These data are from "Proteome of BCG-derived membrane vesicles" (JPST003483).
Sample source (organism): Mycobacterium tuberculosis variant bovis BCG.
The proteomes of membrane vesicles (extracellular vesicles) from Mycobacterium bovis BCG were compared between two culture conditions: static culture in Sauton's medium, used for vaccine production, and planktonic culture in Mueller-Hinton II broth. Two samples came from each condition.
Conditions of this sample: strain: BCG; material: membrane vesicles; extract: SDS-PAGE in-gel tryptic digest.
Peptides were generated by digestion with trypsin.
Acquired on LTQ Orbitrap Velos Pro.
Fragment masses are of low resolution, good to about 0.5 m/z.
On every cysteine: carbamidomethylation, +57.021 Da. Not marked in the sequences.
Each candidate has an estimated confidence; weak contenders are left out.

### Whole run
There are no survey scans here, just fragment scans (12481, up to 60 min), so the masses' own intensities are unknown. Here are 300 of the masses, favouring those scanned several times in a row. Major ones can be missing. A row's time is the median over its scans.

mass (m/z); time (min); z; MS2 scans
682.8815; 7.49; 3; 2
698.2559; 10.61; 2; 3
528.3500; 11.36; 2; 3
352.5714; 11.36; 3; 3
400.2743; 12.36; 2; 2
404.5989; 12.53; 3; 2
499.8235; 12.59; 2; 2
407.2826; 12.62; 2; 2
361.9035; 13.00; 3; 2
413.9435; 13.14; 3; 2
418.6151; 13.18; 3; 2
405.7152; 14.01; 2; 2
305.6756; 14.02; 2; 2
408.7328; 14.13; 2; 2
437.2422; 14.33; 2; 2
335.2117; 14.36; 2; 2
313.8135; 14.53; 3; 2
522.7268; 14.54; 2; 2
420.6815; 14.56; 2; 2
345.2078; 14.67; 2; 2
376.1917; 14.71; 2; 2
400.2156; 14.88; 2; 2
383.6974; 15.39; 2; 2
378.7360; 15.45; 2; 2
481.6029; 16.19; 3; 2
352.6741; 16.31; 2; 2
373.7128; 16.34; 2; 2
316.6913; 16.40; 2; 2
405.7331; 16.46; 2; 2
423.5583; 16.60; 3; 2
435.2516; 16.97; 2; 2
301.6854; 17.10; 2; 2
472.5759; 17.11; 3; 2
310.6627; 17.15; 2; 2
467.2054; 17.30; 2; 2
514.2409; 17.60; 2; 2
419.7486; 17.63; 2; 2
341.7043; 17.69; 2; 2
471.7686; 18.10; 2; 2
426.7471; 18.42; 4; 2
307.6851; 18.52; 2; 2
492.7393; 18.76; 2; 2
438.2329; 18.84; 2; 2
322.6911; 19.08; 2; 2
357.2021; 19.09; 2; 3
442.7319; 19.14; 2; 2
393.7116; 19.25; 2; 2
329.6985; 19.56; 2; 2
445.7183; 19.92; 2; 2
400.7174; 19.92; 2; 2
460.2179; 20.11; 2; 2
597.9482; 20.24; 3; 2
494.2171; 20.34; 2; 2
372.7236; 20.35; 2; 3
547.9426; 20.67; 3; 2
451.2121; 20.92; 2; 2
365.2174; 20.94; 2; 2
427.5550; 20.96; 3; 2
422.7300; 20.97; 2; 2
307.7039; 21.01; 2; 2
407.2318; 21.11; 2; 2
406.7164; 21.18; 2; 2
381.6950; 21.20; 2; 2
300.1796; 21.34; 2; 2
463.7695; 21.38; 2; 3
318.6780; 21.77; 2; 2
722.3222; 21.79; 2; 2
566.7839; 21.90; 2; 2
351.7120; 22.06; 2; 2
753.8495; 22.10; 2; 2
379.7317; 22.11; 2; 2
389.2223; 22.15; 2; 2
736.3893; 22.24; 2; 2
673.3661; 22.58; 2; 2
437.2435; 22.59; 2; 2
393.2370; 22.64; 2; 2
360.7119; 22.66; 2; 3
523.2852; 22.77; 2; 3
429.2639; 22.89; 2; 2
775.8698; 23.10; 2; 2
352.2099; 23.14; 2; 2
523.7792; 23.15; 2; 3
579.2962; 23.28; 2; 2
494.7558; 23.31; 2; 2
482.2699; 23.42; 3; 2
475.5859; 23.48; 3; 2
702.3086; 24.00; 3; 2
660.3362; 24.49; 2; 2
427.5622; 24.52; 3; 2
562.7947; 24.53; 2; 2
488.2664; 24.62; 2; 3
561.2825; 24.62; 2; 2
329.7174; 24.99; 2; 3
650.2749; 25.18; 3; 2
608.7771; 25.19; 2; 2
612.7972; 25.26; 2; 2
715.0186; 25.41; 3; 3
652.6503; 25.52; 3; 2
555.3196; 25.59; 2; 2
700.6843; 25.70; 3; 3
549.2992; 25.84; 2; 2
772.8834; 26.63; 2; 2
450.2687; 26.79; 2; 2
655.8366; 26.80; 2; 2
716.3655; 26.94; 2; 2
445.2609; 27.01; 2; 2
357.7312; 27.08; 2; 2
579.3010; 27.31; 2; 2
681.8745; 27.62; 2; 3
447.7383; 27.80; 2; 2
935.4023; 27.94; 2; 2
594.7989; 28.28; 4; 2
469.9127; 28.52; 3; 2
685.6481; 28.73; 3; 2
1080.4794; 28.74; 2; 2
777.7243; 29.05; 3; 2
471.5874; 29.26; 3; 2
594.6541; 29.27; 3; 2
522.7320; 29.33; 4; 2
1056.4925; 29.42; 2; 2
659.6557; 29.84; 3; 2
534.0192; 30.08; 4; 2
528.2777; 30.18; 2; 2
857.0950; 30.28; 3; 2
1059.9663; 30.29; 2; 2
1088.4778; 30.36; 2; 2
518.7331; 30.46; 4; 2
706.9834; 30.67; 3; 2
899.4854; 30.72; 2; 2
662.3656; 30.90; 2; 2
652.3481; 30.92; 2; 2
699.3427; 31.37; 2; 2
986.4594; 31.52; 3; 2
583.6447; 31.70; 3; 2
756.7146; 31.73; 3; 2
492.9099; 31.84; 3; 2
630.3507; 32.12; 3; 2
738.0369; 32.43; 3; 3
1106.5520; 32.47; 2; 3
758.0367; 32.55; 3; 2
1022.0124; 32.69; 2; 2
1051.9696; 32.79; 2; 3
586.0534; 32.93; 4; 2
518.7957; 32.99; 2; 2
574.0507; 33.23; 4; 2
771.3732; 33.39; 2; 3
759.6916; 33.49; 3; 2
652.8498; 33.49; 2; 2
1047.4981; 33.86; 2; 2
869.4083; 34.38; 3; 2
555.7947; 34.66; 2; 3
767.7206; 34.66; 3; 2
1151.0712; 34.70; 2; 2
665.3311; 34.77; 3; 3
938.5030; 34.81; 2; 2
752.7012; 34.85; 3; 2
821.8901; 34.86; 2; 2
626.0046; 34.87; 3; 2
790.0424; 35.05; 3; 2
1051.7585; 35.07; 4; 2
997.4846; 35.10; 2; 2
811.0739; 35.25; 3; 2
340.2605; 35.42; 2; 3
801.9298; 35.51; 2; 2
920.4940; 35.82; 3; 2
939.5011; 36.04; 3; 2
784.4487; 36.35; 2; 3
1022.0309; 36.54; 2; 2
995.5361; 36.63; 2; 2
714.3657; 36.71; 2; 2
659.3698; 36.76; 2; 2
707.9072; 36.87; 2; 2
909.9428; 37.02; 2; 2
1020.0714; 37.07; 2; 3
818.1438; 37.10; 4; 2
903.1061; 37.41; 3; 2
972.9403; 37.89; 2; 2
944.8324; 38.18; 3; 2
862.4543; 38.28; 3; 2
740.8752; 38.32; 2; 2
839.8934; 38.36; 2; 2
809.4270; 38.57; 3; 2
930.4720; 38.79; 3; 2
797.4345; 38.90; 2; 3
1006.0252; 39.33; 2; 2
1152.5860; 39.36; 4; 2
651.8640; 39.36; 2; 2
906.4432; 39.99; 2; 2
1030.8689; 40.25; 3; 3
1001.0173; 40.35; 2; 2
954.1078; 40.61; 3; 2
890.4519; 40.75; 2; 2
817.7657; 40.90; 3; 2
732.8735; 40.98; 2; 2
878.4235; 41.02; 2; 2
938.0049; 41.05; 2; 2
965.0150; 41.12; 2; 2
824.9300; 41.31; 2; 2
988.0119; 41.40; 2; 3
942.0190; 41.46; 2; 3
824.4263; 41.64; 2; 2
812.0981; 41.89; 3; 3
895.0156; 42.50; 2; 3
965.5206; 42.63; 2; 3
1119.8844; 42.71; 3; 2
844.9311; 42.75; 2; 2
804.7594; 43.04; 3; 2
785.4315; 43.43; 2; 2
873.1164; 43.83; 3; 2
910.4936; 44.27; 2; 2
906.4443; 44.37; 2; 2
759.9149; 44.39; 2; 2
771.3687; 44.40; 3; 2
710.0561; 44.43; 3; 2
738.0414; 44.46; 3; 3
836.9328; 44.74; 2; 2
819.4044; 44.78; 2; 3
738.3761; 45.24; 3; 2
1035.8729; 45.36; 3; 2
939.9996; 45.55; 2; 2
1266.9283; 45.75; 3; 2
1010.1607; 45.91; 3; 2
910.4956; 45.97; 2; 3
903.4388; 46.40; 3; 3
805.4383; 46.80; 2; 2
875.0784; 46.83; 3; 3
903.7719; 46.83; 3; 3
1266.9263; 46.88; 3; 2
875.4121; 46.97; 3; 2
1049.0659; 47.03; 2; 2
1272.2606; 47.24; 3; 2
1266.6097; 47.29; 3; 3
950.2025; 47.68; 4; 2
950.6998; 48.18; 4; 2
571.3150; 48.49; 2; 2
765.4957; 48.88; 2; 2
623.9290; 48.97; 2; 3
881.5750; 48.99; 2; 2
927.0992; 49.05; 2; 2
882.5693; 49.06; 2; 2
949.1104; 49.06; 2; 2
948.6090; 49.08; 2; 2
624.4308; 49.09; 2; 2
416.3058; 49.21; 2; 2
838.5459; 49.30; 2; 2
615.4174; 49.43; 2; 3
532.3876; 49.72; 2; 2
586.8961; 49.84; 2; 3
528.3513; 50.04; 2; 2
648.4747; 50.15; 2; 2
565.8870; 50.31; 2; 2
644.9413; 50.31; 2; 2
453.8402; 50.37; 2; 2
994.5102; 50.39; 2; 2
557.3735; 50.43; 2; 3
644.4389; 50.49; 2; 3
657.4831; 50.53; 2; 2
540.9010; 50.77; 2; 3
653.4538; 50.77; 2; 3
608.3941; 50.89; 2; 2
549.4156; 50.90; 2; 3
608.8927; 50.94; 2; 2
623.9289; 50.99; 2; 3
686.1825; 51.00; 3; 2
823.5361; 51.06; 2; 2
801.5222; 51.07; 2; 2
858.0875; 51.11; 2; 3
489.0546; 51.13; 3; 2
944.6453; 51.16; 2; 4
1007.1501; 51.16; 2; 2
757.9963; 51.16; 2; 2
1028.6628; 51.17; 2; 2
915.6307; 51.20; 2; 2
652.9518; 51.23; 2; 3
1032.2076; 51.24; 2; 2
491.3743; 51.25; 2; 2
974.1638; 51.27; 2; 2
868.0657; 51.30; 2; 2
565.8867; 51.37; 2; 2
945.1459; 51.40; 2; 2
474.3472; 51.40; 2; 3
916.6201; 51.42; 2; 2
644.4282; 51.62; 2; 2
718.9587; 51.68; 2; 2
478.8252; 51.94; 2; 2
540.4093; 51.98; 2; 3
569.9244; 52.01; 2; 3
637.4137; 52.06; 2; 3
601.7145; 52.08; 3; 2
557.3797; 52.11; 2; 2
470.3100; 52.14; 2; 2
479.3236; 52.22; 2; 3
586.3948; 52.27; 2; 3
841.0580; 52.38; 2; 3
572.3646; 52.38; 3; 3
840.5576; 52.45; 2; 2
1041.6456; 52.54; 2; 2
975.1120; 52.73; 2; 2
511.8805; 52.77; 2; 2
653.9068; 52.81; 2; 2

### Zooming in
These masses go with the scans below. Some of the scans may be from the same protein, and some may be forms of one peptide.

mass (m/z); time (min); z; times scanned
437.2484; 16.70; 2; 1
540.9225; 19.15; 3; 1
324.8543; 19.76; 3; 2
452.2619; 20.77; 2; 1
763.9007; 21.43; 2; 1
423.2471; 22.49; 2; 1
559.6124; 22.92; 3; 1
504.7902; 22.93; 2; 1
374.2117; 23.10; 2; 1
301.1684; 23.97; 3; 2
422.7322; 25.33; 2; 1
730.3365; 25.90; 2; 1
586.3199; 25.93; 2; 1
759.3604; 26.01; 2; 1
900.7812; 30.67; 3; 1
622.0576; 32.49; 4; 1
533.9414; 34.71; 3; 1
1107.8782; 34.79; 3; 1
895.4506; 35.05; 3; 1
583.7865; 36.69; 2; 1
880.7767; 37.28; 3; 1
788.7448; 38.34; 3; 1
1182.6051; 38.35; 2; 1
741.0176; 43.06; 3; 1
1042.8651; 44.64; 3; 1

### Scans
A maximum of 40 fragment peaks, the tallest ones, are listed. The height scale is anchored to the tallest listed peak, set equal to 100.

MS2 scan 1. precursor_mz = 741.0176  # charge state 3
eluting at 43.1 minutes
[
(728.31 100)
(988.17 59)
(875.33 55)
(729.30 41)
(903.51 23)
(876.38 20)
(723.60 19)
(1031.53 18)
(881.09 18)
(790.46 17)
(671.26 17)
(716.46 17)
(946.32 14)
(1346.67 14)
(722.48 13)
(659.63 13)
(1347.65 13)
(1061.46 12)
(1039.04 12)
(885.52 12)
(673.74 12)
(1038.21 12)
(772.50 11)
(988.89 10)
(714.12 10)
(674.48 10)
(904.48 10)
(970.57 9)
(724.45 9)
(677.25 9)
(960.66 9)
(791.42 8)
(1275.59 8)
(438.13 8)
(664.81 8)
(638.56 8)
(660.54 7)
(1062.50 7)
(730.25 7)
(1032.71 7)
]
Call: FVTLTDILGAEDAFGDM(+15.99)DFK
Confidence in the match: almost certain, 99%
From: Polyribonucleotide nucleotidyltransferase (pnp, P9WI57)
Ions assigned: 728.31 y6, 988.17 y18^2+, 875.33 y7, 729.30 y6 iso1, 903.51 b8, 876.38 y7 iso1, 1031.53 b10, 881.09 y16^2+, 790.46 b7, 671.26 y5, 716.46 y13^2+, 946.32 y8, 1346.67 b13, 659.63 y12^2+, 1347.65 b13 iso1, 1061.46 y9, 885.52 b8-H2O, 673.74 b13^2+, 1038.21 b19^2+, 904.48 b8 iso1, 677.25 b6, 960.66 b9, 791.42 b7 iso1, 1275.59 b12, 438.13 y7^2+, 664.81 b13-H2O^2+, 638.56 b12^2+, 1062.50 y9 iso1, 1032.71 b10 iso1

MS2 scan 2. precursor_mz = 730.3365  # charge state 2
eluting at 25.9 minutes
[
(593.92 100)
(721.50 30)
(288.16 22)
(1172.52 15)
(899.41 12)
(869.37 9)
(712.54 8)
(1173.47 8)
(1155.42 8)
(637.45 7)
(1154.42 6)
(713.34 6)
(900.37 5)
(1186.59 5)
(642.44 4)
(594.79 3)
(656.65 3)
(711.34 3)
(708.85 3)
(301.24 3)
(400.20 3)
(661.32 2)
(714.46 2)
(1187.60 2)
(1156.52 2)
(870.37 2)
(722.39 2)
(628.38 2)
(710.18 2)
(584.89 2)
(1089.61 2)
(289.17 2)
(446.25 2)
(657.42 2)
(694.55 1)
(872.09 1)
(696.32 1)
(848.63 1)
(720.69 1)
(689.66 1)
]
Call: WSPGYHAEEDLR
Confidence in the match: almost certain, 99%
From: Alpha/beta hydrolase (DSJ38_15295, A0AB73YSD3)
Ions assigned: 593.92 y10^2+, 721.50 parent-H2O^2+, 288.16 y2, 1172.52 b10, 869.37 y7, 1173.47 b10 iso1, 1155.42 b10-NH3, 637.45 y11^2+, 1154.42 b10-H2O, 1186.59 y10, 711.34 b6-NH3, 400.20 a4, 661.32 y5, 1187.60 y10 iso1, 1156.52 b10-NH3 iso1, 870.37 y7 iso1, 628.38 y11-H2O^2+, 710.18 b6-H2O, 584.89 y10-H2O^2+

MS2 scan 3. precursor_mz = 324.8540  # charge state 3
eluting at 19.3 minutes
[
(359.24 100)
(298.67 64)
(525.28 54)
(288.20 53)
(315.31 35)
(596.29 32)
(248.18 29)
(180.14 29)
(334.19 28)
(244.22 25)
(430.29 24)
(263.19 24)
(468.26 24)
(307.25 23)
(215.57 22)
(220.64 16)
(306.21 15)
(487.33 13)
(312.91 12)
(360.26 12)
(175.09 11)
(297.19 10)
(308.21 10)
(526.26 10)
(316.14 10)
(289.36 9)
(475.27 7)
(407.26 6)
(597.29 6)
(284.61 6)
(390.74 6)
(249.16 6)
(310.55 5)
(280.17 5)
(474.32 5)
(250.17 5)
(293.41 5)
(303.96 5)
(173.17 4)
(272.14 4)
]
Call: EKEVGAALR
Confidence in the match: almost certain, 99%
From: Polyribonucleotide nucleotidyltransferase (pnp, P9WI57)
Ions assigned: 359.24 y3, 298.67 b6-H2O^2+, 525.28 b5-H2O, 288.20 y2, 596.29 b6-H2O, 180.14 y3^2+, 334.19 b7-H2O^2+, 430.29 y4, 263.19 b5-H2O^2+, 468.26 b4-H2O, 215.57 y4^2+, 487.33 y5, 360.26 y3 iso1, 175.09 y1, 526.26 b5-H2O iso1, 390.74 b8-H2O^2+, 272.14 b5^2+

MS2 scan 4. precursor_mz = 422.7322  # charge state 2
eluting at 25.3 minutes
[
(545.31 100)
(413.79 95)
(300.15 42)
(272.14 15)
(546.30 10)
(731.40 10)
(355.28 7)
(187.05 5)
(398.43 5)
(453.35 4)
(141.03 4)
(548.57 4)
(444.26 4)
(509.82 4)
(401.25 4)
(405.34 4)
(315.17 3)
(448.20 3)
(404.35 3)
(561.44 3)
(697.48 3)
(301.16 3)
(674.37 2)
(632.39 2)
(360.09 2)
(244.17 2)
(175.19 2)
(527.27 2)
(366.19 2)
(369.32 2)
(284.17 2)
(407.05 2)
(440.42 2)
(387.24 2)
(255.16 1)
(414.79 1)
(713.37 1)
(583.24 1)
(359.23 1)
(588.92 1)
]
Call: LWTEAPK
Confidence in the match: almost certain, 99%
From: Alpha/beta hydrolase (DSJ38_15295, A0AB73YSD3)
Ions assigned: 545.31 y5, 413.79 parent-H2O^2+, 300.15 b2, 272.14 a2, 546.30 y5 iso1, 731.40 y6, 444.26 y4, 401.25 b3, 315.17 y3, 244.17 y2

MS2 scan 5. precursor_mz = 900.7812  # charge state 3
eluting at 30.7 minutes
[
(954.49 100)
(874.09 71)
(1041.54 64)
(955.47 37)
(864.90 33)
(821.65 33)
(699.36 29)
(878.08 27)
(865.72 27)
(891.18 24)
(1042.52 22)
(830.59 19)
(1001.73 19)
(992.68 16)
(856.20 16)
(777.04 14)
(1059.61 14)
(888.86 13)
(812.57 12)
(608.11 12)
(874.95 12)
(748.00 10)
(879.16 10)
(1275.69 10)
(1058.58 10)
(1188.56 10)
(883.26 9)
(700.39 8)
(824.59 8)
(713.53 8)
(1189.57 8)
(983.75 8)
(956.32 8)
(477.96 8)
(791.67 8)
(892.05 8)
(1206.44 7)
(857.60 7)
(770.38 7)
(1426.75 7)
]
Call: EVVHLATGM(+15.99)AETVASFSPSAPAAAVDR
Confidence in the match: highly likely, 90%
From: Transmembrane protein (ERS007681_00888, A0A654T5Z8)
Ions assigned: 954.49 y10 or b9, 874.09 y18^2+ or b17^2+, 1041.54 y11, 864.90 b17-H2O^2+ or y18-H2O^2+, 821.65 b16-H2O^2+, 699.36 y7, 1042.52 y11 iso1, 830.59 b16^2+, 1001.73 b20^2+, 992.68 b20-H2O^2+, 748.00 b15-H2O^2+, 1275.69 y13, 1188.56 y12, 700.39 y7 iso1, 713.53 b14^2+, 1189.57 y12 iso1, 791.67 y24^3+, 1206.44 b25^2+, 857.60 y9, 770.38 y8

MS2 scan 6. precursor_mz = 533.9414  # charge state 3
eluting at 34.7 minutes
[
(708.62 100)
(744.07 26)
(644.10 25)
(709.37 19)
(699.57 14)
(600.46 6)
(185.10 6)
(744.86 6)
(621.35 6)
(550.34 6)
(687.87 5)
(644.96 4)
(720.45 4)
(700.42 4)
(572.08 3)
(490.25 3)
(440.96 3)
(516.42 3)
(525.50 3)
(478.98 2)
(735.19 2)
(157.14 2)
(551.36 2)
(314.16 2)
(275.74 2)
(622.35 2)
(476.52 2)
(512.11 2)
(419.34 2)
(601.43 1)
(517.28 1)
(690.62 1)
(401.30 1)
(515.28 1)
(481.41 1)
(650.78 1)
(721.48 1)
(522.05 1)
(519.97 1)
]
Call: LAESGWHVVAPFMR
Confidence in the match: almost certain, 99%
From: Alpha/beta hydrolase (DSJ38_15295, A0AB73YSD3)
Ions assigned: 708.62 y12^2+, 744.07 y13^2+, 644.10 y11^2+, 699.57 y12-H2O^2+, 600.46 y10^2+, 185.10 b2, 621.35 y5, 550.34 y4, 720.45 y6, 572.08 y9^2+, 490.25 b9^2+, 440.96 b8^2+, 478.98 y8^2+, 551.36 y4 iso1, 622.35 y5 iso1, 721.48 y6 iso1

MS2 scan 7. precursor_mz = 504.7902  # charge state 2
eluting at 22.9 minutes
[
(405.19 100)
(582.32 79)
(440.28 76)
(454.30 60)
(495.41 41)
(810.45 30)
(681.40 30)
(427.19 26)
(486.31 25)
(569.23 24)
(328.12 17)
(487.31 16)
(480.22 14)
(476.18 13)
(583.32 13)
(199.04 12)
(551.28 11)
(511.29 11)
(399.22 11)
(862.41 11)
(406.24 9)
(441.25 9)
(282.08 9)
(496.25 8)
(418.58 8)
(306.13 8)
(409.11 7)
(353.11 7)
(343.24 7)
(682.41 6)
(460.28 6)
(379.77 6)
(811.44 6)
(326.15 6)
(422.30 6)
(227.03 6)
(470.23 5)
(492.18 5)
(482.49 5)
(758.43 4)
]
Call: TPEVAAPPVK
Confidence in the match: almost certain, 99%
From: Transmembrane protein (ERS007703_00577, A0A0U0QND7)
Ions assigned: 582.32 y6, 440.28 y4, 454.30 y9^2+, 495.41 parent-H2O^2+, 810.45 y8, 681.40 y7, 427.19 b4, 569.23 b6, 328.12 b3, 480.22 b5-H2O, 583.32 y6 iso1, 199.04 b2, 551.28 b6-H2O, 511.29 y5, 399.22 a4, 862.41 b9, 441.25 y4 iso1, 409.11 b4-H2O, 343.24 y3, 682.41 y7 iso1, 811.44 y8 iso1, 326.15 y3-NH3, 422.30 y4-H2O, 470.23 a5

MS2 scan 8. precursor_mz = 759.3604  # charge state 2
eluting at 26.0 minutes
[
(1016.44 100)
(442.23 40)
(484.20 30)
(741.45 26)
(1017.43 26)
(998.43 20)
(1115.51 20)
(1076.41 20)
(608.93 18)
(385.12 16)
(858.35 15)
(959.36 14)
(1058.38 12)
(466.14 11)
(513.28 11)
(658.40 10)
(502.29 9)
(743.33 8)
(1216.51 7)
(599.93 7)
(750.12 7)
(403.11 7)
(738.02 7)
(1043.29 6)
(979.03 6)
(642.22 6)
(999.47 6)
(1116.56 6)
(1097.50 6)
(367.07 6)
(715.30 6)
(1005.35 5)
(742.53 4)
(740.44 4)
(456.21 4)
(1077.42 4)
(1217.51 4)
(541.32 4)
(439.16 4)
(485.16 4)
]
Call: DSVTVGTDDDAPGLR
Confidence in the match: almost certain, 99%
From: Transmembrane protein (ERS007681_00888, A0A654T5Z8)
Ions assigned: 1016.44 y10, 442.23 y4, 484.20 b5-H2O, 1017.43 y10 iso1, 998.43 y10-H2O, 1115.51 y11, 1076.41 b11, 608.93 y12^2+, 385.12 b4-H2O, 858.35 y8, 959.36 y9, 1058.38 b11-H2O, 513.28 y5, 658.40 y13^2+, 502.29 b5, 743.33 y7, 1216.51 y12, 403.11 b4, 642.22 b7-H2O, 1116.56 y11 iso1, 1097.50 y11-H2O, 1005.35 b10, 1077.42 b11 iso1, 1217.51 y12 iso1, 541.32 b6-H2O

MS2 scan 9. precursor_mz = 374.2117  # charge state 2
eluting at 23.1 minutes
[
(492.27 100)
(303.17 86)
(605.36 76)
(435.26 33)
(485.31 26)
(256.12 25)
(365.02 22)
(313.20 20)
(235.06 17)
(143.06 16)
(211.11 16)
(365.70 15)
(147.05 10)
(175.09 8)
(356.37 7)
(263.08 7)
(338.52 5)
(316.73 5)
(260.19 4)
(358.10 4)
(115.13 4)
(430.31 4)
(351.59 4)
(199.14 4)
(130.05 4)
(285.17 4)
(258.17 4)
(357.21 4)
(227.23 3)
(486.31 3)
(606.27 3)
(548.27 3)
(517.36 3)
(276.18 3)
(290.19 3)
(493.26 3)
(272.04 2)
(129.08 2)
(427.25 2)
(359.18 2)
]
Call: AALGPYR
Confidence in the match: almost certain, 99%
From: Alpha/beta hydrolase (DSJ38_15295, A0AB73YSD3)
Ions assigned: 492.27 y4, 303.17 y5^2+, 605.36 y5, 435.26 y3, 256.12 b3, 365.02 parent-H2O^2+, 313.20 b4, 143.06 b2, 175.09 y1, 115.13 a2, 285.17 a4, 606.27 y5 iso1, 493.26 y4 iso1

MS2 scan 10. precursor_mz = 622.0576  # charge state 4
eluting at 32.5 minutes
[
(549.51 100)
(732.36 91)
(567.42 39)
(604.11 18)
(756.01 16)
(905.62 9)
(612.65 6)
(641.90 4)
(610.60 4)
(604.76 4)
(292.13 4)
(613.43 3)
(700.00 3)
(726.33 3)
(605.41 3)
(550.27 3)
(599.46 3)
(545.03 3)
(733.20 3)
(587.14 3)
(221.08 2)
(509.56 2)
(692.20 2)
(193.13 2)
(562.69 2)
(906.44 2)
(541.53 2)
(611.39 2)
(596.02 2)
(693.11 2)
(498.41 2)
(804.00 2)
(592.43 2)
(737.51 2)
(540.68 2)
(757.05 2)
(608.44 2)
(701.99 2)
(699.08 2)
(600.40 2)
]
Call: GYAPSSIPADGSYHVGALMHDALR
Confidence in the match: highly likely, 90%
From: Alpha/beta hydrolase (DSJ38_15295, A0AB73YSD3)
Ions assigned: 732.36 y21^3+, 604.11 y17^3+, 756.01 y22^3+, 905.62 y17^2+, 641.90 y18^3+, 292.13 b3, 221.08 b2, 692.20 y12^2+, 193.13 a2

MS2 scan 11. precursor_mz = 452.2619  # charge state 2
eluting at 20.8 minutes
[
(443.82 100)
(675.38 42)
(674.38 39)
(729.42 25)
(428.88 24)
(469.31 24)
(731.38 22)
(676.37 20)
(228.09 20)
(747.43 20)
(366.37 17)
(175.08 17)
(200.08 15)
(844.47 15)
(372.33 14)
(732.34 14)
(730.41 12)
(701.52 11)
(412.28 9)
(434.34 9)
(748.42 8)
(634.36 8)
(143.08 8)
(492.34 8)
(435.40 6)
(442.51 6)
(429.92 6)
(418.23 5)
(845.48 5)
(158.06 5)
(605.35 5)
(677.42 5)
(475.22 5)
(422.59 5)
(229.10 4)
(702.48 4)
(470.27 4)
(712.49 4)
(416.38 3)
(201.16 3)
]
Against scan 9, this peptide measures about 156.10 Da heavier. Shared peaks include scan 9's y1, y4 and y5. Shifted by that mass: scan 9's b3 to 412.28 (b4 here), b4 to 469.31 (b5 here).
Call: RAALGPYR
Confidence in the match: almost certain, 99%
From: Alpha/beta hydrolase (DSJ38_15295, A0AB73YSD3)
Ions assigned: 729.42 b7, 469.31 b5, 676.37 y6, 228.09 b2, 747.43 y7, 175.08 y1, 200.08 a2, 412.28 b4, 748.42 y7 iso1, 492.34 y4, 418.23 y3-NH3, 158.06 y1-NH3, 605.35 y5, 677.42 y6 iso1, 475.22 y4-NH3, 470.27 b5 iso1, 712.49 b7-NH3

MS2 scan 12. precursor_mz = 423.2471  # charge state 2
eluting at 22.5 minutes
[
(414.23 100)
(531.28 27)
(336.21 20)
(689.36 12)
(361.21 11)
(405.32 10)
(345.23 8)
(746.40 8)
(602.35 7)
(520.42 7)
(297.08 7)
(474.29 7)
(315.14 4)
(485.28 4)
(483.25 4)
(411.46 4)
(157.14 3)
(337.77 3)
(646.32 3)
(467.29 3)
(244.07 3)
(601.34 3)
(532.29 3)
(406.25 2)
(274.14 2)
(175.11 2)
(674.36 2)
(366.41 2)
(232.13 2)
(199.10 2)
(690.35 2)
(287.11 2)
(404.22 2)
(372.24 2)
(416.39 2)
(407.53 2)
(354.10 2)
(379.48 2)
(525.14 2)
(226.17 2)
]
Call: VGSAGLSVR
Confidence in the match: almost certain, 99%
From: Uncharacterized protein Rv1417 (Rv1417, P9WLY1)
Ions assigned: 414.23 parent-H2O^2+, 531.28 y5, 336.21 y7-H2O^2+, 689.36 y7, 361.21 y3, 345.23 y7^2+, 746.40 y8, 602.35 y6, 297.08 b4-H2O, 474.29 y4, 315.14 b4, 485.28 b6, 467.29 b6-H2O, 244.07 b3, 532.29 y5 iso1, 274.14 y2, 175.11 y1, 690.35 y7 iso1, 372.24 b5

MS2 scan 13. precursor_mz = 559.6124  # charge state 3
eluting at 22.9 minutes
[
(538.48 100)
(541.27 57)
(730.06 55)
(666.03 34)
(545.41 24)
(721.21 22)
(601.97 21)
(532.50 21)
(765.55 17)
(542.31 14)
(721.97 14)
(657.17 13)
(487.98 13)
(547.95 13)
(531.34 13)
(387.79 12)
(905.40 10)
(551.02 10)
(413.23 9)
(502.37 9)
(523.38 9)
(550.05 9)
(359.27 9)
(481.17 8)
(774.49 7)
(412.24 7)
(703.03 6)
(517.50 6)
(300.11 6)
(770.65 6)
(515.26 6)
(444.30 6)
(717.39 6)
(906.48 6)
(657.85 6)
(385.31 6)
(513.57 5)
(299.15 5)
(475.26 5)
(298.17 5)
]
Call: M(+15.99)AQQIDSLGPETSKR
Confidence in the match: almost certain, 99%
From: Polyribonucleotide nucleotidyltransferase (pnp, P9WI57)
Ions assigned: 730.06 y13^2+, 666.03 y12^2+, 545.41 y10^2+, 601.97 y11^2+, 765.55 y14^2+, 487.98 y9^2+, 387.79 y7^2+, 359.27 y6^2+, 774.49 y7, 717.39 y6, 475.26 b4

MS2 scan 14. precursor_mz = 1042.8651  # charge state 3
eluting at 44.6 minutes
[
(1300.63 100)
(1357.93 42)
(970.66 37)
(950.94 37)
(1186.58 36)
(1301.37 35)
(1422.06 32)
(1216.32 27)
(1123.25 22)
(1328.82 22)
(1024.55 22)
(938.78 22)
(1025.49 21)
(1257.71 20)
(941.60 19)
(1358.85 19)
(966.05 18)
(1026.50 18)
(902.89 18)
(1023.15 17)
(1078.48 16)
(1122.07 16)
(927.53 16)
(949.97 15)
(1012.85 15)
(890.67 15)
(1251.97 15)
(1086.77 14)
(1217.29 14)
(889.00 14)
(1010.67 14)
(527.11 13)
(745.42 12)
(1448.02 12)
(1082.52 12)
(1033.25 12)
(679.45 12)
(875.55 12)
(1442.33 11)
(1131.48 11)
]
Call: GPEGADPASVAFDAVDKGIAAGADVVLIDTAGR isolated at M+1
Confidence in the match: highly likely, 90%
From: Signal recognition particle receptor FtsY (ftsY, P9WGD9)
Ions assigned: 1300.63 y27^2+, 1357.93 y28^2+, 970.66 b21^2+, 1186.58 y12, 1422.06 y30^2+, 1216.32 y25^2+, 1123.25 y23^2+, 1328.82 y14, 1257.71 y13, 890.67 b19-H2O^2+, 1251.97 y26^2+, 527.11 b6, 745.42 y7, 1448.02 b31^2+

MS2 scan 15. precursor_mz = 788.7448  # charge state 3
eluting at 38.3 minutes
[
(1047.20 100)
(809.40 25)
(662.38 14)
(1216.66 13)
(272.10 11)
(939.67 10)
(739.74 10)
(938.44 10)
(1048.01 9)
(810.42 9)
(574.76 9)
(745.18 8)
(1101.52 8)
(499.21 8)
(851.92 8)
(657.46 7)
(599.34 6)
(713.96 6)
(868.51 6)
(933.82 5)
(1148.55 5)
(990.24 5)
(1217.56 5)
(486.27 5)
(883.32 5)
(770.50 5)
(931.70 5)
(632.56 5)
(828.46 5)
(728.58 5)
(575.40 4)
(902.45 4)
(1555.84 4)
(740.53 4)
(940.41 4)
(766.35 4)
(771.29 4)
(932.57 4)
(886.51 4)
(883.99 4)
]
Call: TGTLIIESASQDPLEFYNIPR
Confidence in the match: almost certain, 99%
From: Bacterial membrane flanked domain protein (A4S10_03425, A0A045GTV0)
Ions assigned: 1047.20 b19^2+, 809.40 y6, 662.38 y5, 1216.66 b12, 272.10 y2, 939.67 y16^2+, 739.74 y12^2+, 938.44 y7, 810.42 y6 iso1, 574.76 y9^2+, 1101.52 b11, 499.21 y4, 851.92 b16^2+, 657.46 b13^2+, 599.34 b6, 713.96 b14^2+, 868.51 b9-H2O, 1148.55 y9, 1217.56 b12 iso1, 486.27 b5, 883.32 y15^2+, 632.56 y10^2+, 728.58 b7, 1555.84 b15, 766.35 y13-H2O^2+, 886.51 b9

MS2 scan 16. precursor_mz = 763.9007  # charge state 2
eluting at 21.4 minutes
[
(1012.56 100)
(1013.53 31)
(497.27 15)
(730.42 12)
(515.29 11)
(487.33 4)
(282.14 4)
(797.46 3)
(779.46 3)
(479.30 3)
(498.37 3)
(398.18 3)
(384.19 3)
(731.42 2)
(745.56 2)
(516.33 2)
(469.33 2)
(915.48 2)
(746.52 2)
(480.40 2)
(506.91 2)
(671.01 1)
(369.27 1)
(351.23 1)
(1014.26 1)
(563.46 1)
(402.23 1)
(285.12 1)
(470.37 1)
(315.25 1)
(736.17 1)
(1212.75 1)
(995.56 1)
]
Call: VSQSIPGQPTSQAAR
Confidence in the match: almost certain, 99%
From: Transmembrane protein (ERS007681_00888, A0A654T5Z8)
Ions assigned: 1012.56 y10, 1013.53 y10 iso1, 497.27 b5-H2O, 730.42 y7, 515.29 b5, 487.33 a5, 797.46 b8, 779.46 b8-H2O, 384.19 b4-H2O, 731.42 y7 iso1, 516.33 b5 iso1, 402.23 b4

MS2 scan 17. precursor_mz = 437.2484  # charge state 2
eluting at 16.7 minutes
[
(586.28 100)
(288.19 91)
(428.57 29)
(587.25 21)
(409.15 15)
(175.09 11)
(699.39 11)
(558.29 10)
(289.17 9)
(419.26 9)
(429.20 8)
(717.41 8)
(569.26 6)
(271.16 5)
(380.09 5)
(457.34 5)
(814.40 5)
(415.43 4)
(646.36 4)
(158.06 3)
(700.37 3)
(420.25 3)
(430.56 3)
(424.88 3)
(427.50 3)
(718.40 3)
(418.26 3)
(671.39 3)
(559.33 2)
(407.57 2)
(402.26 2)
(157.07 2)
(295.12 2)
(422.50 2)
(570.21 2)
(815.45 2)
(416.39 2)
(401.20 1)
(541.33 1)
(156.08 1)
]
Call: RAGTAELR
Confidence in the match: highly likely, 95%
From: Transmembrane protein (ERS007703_00577, A0A0U0QND7)
Ions assigned: 586.28 b6, 288.19 y2, 428.57 parent-H2O^2+, 587.25 b6 iso1, 175.09 y1, 699.39 b7, 558.29 a6, 717.41 y7, 569.26 b6-NH3, 271.16 y2-NH3, 457.34 b5, 646.36 y6, 158.06 y1-NH3, 718.40 y7 iso1, 671.39 a7, 157.07 y1-H2O, 295.12 y5^2+, 570.21 b6-NH3 iso1

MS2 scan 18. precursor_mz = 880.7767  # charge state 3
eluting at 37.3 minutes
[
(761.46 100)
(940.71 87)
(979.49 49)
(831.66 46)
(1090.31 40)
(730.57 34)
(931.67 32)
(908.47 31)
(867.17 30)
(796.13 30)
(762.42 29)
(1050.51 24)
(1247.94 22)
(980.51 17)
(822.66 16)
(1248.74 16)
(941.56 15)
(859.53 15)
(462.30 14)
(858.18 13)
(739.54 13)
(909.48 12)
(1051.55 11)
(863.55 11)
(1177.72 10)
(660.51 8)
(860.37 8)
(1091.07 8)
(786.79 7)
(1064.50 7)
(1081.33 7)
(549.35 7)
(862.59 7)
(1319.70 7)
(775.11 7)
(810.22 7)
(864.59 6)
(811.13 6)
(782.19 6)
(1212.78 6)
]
Call: DVIIGHDWGAIAATGLAAM(+15.99)PDSPFAK
Confidence in the match: highly likely, 90%
From: Alpha/beta hydrolase (DSJ38_15295, A0AB73YSD3)
Ions assigned: 761.46 y7, 940.71 b19^2+, 979.49 y9, 831.66 b17^2+, 1090.31 b22^2+, 730.57 b15-H2O^2+, 931.67 b19-H2O^2+, 908.47 y8, 867.17 b18^2+, 796.13 b16^2+, 762.42 y7 iso1, 1050.51 y10, 1247.94 b25^2+, 980.51 y9 iso1, 822.66 b17-H2O^2+, 462.30 y4, 858.18 b18-H2O^2+, 739.54 b15^2+, 909.48 y8 iso1, 1051.55 y10 iso1, 1177.72 b11, 660.51 b13^2+, 1064.50 b10, 549.35 y5, 1319.70 b13

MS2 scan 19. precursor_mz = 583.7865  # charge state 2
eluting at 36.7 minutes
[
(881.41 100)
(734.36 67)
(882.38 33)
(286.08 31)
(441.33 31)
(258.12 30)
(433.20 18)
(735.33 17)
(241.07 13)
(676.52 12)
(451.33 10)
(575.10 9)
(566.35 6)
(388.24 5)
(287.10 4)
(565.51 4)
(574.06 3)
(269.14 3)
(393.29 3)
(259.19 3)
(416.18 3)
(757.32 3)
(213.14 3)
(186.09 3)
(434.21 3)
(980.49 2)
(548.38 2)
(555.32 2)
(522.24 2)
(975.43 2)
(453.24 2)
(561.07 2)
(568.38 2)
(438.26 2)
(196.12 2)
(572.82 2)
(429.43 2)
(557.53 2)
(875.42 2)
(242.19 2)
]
Call: WVFPDEFAR
Confidence in the match: almost certain, 99%
From: Transmembrane protein (CAB90_03685, A0A2I7WC97)
Ions assigned: 881.41 y7, 734.36 y6, 882.38 y7 iso1, 286.08 b2, 441.33 y7^2+, 258.12 a2, 433.20 b3, 735.33 y6 iso1, 575.10 parent-H2O^2+, 269.14 b2-NH3, 393.29 y3, 416.18 b3-NH3, 757.32 b6-NH3, 434.21 b3 iso1, 980.49 y8, 522.24 y4, 975.43 b8-NH3

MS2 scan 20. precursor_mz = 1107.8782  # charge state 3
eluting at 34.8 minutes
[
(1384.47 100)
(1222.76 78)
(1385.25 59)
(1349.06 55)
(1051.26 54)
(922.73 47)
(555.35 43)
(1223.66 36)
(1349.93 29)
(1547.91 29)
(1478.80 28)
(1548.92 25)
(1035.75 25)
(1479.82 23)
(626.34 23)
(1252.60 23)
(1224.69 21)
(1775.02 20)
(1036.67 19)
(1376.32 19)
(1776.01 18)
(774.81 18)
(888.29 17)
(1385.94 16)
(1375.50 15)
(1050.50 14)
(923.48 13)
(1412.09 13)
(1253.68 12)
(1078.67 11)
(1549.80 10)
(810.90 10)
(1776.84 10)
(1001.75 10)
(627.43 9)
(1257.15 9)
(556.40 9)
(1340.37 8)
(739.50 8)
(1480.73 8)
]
Call: TIADVHLPEFEPEPQAPEVPEADAIAPPEGR
Confidence in the match: highly likely, 90%
From: Signal recognition particle receptor FtsY (ftsY, P9WGD9)
Ions assigned: 1384.47 b26^2+, 1222.76 y12, 1349.06 b25^2+, 922.73 y18^2+, 555.35 y5, 1223.66 y12 iso1, 1547.91 y15, 1478.80 b13, 1548.92 y15 iso1, 1035.75 y20^2+, 1479.82 b13 iso1, 626.34 y6, 1252.60 b11, 1775.02 b16, 1776.01 b16 iso1, 774.81 y15^2+, 888.29 b16^2+, 1375.50 b26-H2O^2+, 1050.50 b19^2+, 1412.09 y26^2+, 1253.68 b11 iso1, 627.43 y6 iso1, 556.40 y5 iso1, 739.50 y7

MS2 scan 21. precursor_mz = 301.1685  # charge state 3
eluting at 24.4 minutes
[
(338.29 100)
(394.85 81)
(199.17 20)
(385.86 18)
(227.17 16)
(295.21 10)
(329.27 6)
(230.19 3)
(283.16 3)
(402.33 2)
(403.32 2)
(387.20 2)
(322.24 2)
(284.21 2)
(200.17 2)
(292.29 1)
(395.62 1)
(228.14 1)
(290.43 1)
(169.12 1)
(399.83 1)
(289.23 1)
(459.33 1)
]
Call: ILTDHFR
Confidence in the match: almost certain, 98%
From: Polyribonucleotide nucleotidyltransferase (pnp, P9WI57)
Ions assigned: 338.29 y5^2+, 394.85 y6^2+, 199.17 a2, 385.86 y6-H2O^2+, 227.17 b2, 295.21 parent-H2O^3+, 329.27 y5-H2O^2+, 230.19 y3^2+

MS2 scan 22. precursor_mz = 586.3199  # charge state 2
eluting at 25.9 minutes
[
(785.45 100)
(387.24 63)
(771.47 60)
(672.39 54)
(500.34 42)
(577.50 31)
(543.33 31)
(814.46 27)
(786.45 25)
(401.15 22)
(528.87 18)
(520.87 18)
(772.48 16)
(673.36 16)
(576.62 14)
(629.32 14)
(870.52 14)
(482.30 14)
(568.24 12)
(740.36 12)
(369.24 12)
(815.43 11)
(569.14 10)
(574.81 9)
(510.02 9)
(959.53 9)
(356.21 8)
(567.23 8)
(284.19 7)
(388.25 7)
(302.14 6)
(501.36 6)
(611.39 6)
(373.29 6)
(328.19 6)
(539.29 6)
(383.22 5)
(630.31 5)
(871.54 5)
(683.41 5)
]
Call: ELDGQEVLLR
Confidence in the match: highly likely, 90%
From: Enoyl-CoA hydratase EchA11 (echA11, A0A2I7W633)
Ions assigned: 387.24 a4, 771.47 b7, 672.39 b6, 500.34 y4, 577.50 parent-H2O^2+, 543.33 b5, 814.46 y7, 401.15 y3, 772.48 b7 iso1, 673.36 b6 iso1, 629.32 y5, 482.30 y4-H2O, 740.36 y6-NH3, 815.43 y7 iso1, 501.36 y4 iso1, 611.39 y5-H2O, 383.22 y3-H2O, 630.31 y5 iso1

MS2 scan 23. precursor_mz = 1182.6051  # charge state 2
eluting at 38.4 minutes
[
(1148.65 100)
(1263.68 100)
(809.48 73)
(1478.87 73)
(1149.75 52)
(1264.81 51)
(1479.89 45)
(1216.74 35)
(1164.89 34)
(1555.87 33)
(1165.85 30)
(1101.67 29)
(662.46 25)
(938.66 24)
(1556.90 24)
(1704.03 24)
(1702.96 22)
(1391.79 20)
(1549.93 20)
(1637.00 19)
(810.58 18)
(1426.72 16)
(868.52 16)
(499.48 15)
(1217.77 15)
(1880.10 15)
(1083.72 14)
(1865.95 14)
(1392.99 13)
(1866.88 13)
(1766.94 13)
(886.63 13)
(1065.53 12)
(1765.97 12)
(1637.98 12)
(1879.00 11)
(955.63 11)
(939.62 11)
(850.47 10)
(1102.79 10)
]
The same neutral mass as scan 15, at another charge and at about the same time. The peaks in common include scan 15's b11, b12, b15, y4, y5, y6, y7 and y9.
Call: TGTLIIESASQDPLEFYNIPR
Confidence in the match: almost certain, 99%
From: Bacterial membrane flanked domain protein (A4S10_03425, A0A045GTV0)
Ions assigned: 1148.65 y9, 1263.68 y10, 809.48 y6, 1478.87 y12, 1149.75 y9 iso1, 1264.81 y10 iso1, 1479.89 y12 iso1, 1216.74 b12, 1555.87 b15, 1101.67 b11, 662.46 y5, 938.66 y7, 1556.90 b15 iso1, 1704.03 b16 iso1, 1702.96 b16, 1391.79 y11, 1549.93 y13, 1637.00 y14, 810.58 y6 iso1, 1426.72 b14, 868.52 b9-H2O, 499.48 y4, 1217.77 b12 iso1, 1880.10 y16 iso1, 1083.72 b11-H2O, 1865.95 b17, 1866.88 b17 iso1, 1766.94 y15 iso1, 886.63 b9, 1765.97 y15, 1637.98 y14 iso1, 1879.00 y16, 955.63 b10-H2O, 939.62 y7 iso1, 1102.79 b11 iso1

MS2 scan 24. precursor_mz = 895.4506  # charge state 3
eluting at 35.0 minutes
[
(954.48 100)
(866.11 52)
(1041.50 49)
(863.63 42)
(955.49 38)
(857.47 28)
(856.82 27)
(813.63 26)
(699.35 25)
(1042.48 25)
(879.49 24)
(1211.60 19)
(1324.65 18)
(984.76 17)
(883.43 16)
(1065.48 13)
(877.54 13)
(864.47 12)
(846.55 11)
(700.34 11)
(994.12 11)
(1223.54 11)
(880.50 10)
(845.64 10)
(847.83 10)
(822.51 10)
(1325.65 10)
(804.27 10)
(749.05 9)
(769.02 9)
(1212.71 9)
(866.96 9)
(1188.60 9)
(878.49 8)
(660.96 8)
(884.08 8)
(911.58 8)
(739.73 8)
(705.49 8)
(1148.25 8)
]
Against scan 5, this peptide measures about 15.99 Da lighter. Shared peaks include that scan's y7, y9, y11 and y12. Shifted by that mass, divided by the ion's charge: that scan's b14^2+ to 705.49, b16^2+ to 822.51.
Call: EVVHLATGMAETVASFSPSAPAAAVDR
Confidence in the match: highly likely, 90%
From: Transmembrane protein (ERS007681_00888, A0A654T5Z8)
Ions assigned: 954.48 y10, 866.11 b17^2+, 1041.50 y11, 955.49 y10 iso1, 857.47 y9, 813.63 b16-H2O^2+ or y25-H2O^3+, 699.35 y7, 1042.48 y11 iso1, 1211.60 a12, 700.34 y7 iso1, 822.51 b16^2+, 749.05 b15^2+, 1188.60 y12, 660.96 b13-H2O^2+, 739.73 b15-H2O^2+, 705.49 b14^2+

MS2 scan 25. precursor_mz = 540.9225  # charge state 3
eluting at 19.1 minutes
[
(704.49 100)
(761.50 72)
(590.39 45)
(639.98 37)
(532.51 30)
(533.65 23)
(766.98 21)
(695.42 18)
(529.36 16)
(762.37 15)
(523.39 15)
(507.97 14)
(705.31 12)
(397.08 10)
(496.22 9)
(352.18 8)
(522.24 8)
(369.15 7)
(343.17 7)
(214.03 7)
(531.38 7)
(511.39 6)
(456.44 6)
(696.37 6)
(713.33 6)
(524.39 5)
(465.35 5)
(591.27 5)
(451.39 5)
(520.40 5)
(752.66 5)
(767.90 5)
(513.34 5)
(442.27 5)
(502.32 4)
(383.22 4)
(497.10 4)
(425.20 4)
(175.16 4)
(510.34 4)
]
Call: VNEVLHQECEHAR
Confidence in the match: almost certain, 99%
From: Mechanosensitive ion channel family protein (DSJ38_10275, A0ABD7H9G8)
Ions assigned: 704.49 y11^2+, 761.50 y12^2+, 590.39 y9^2+, 639.98 y10^2+, 695.42 y11-H2O^2+, 507.97 y12^3+, 343.17 b3, 214.03 b2, 465.35 y7^2+, 442.27 b4, 383.22 y3, 425.20 b4-NH3, 175.16 y1

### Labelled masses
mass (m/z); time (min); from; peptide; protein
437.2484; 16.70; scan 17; RAGTAELR; Transmembrane protein (A0A0U0QND7)
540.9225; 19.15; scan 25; VNEVLHQECEHAR; Mechanosensitive ion channel family protein (A0ABD7H9G8)
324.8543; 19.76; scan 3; EKEVGAALR; pnp
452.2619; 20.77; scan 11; RAALGPYR; Alpha/beta hydrolase (A0AB73YSD3)
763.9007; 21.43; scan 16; VSQSIPGQPTSQAAR; Transmembrane protein (A0A654T5Z8)
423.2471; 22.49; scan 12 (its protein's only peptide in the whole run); VGSAGLSVR; Rv1417 (rests on one peptide)
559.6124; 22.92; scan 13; M(+15.99)AQQIDSLGPETSKR; pnp
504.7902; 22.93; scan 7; TPEVAAPPVK; Transmembrane protein (A0A0U0QND7)
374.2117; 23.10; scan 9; AALGPYR; Alpha/beta hydrolase (A0AB73YSD3)
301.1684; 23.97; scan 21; ILTDHFR; pnp
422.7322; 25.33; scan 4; LWTEAPK; Alpha/beta hydrolase (A0AB73YSD3)
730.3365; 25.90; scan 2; WSPGYHAEEDLR; Alpha/beta hydrolase (A0AB73YSD3)
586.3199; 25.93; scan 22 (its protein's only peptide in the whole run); ELDGQEVLLR; echA11 (rests on one peptide)
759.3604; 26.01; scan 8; DSVTVGTDDDAPGLR; Transmembrane protein (A0A654T5Z8)
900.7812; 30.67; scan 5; EVVHLATGM(+15.99)AETVASFSPSAPAAAVDR; Transmembrane protein (A0A654T5Z8)
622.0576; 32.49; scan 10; GYAPSSIPADGSYHVGALMHDALR; Alpha/beta hydrolase (A0AB73YSD3)
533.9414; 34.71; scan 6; LAESGWHVVAPFMR; Alpha/beta hydrolase (A0AB73YSD3)
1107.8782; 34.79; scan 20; TIADVHLPEFEPEPQAPEVPEADAIAPPEGR; ftsY
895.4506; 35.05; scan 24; EVVHLATGMAETVASFSPSAPAAAVDR; Transmembrane protein (A0A654T5Z8)
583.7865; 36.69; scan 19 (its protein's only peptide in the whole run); WVFPDEFAR; Transmembrane protein (A0A2I7WC97) (rests on one peptide)
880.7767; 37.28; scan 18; DVIIGHDWGAIAATGLAAM(+15.99)PDSPFAK; Alpha/beta hydrolase (A0AB73YSD3)
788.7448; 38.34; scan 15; TGTLIIESASQDPLEFYNIPR; Bacterial membrane flanked domain protein (A0A045GTV0)
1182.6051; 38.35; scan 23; TGTLIIESASQDPLEFYNIPR; Bacterial membrane flanked domain protein (A0A045GTV0)
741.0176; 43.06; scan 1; FVTLTDILGAEDAFGDM(+15.99)DFK; pnp
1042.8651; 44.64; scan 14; GPEGADPASVAFDAVDKGIAAGADVVLIDTAGR isolated at M+1; ftsY

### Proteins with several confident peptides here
- Scans 1, 3, 13 and 21: 4 peptides of Polyribonucleotide nucleotidyltransferase (pnp, P9WI57). These scans cover residues 321-329, 340-346, 392-406 and 518-537 of its 752 residues.
- Scans 2, 4, 6, 9, 10, 11 and 18: 7 peptides of Alpha/beta hydrolase (DSJ38_15295, A0AB73YSD3). These scans cover residues 64-101, 112-137, 199-210, 223-230 and 248-254 of its 316 residues.
- Scans 5, 8, 16 and 24: 3 peptides of Transmembrane protein (ERS007681_00888, A0A654T5Z8). These scans cover residues 60-74, 109-135 and 191-205 of its 229 residues.
- Scans 7 and 17: 2 peptides of Transmembrane protein (ERS007703_00577, A0A0U0QND7). These scans cover residues 140-149 and 181-188 of its 191 residues.
- Scans 14 and 20: 2 peptides of Signal recognition particle receptor FtsY (ftsY, P9WGD9). These scans cover residues 92-122 and 284-316 of its 422 residues.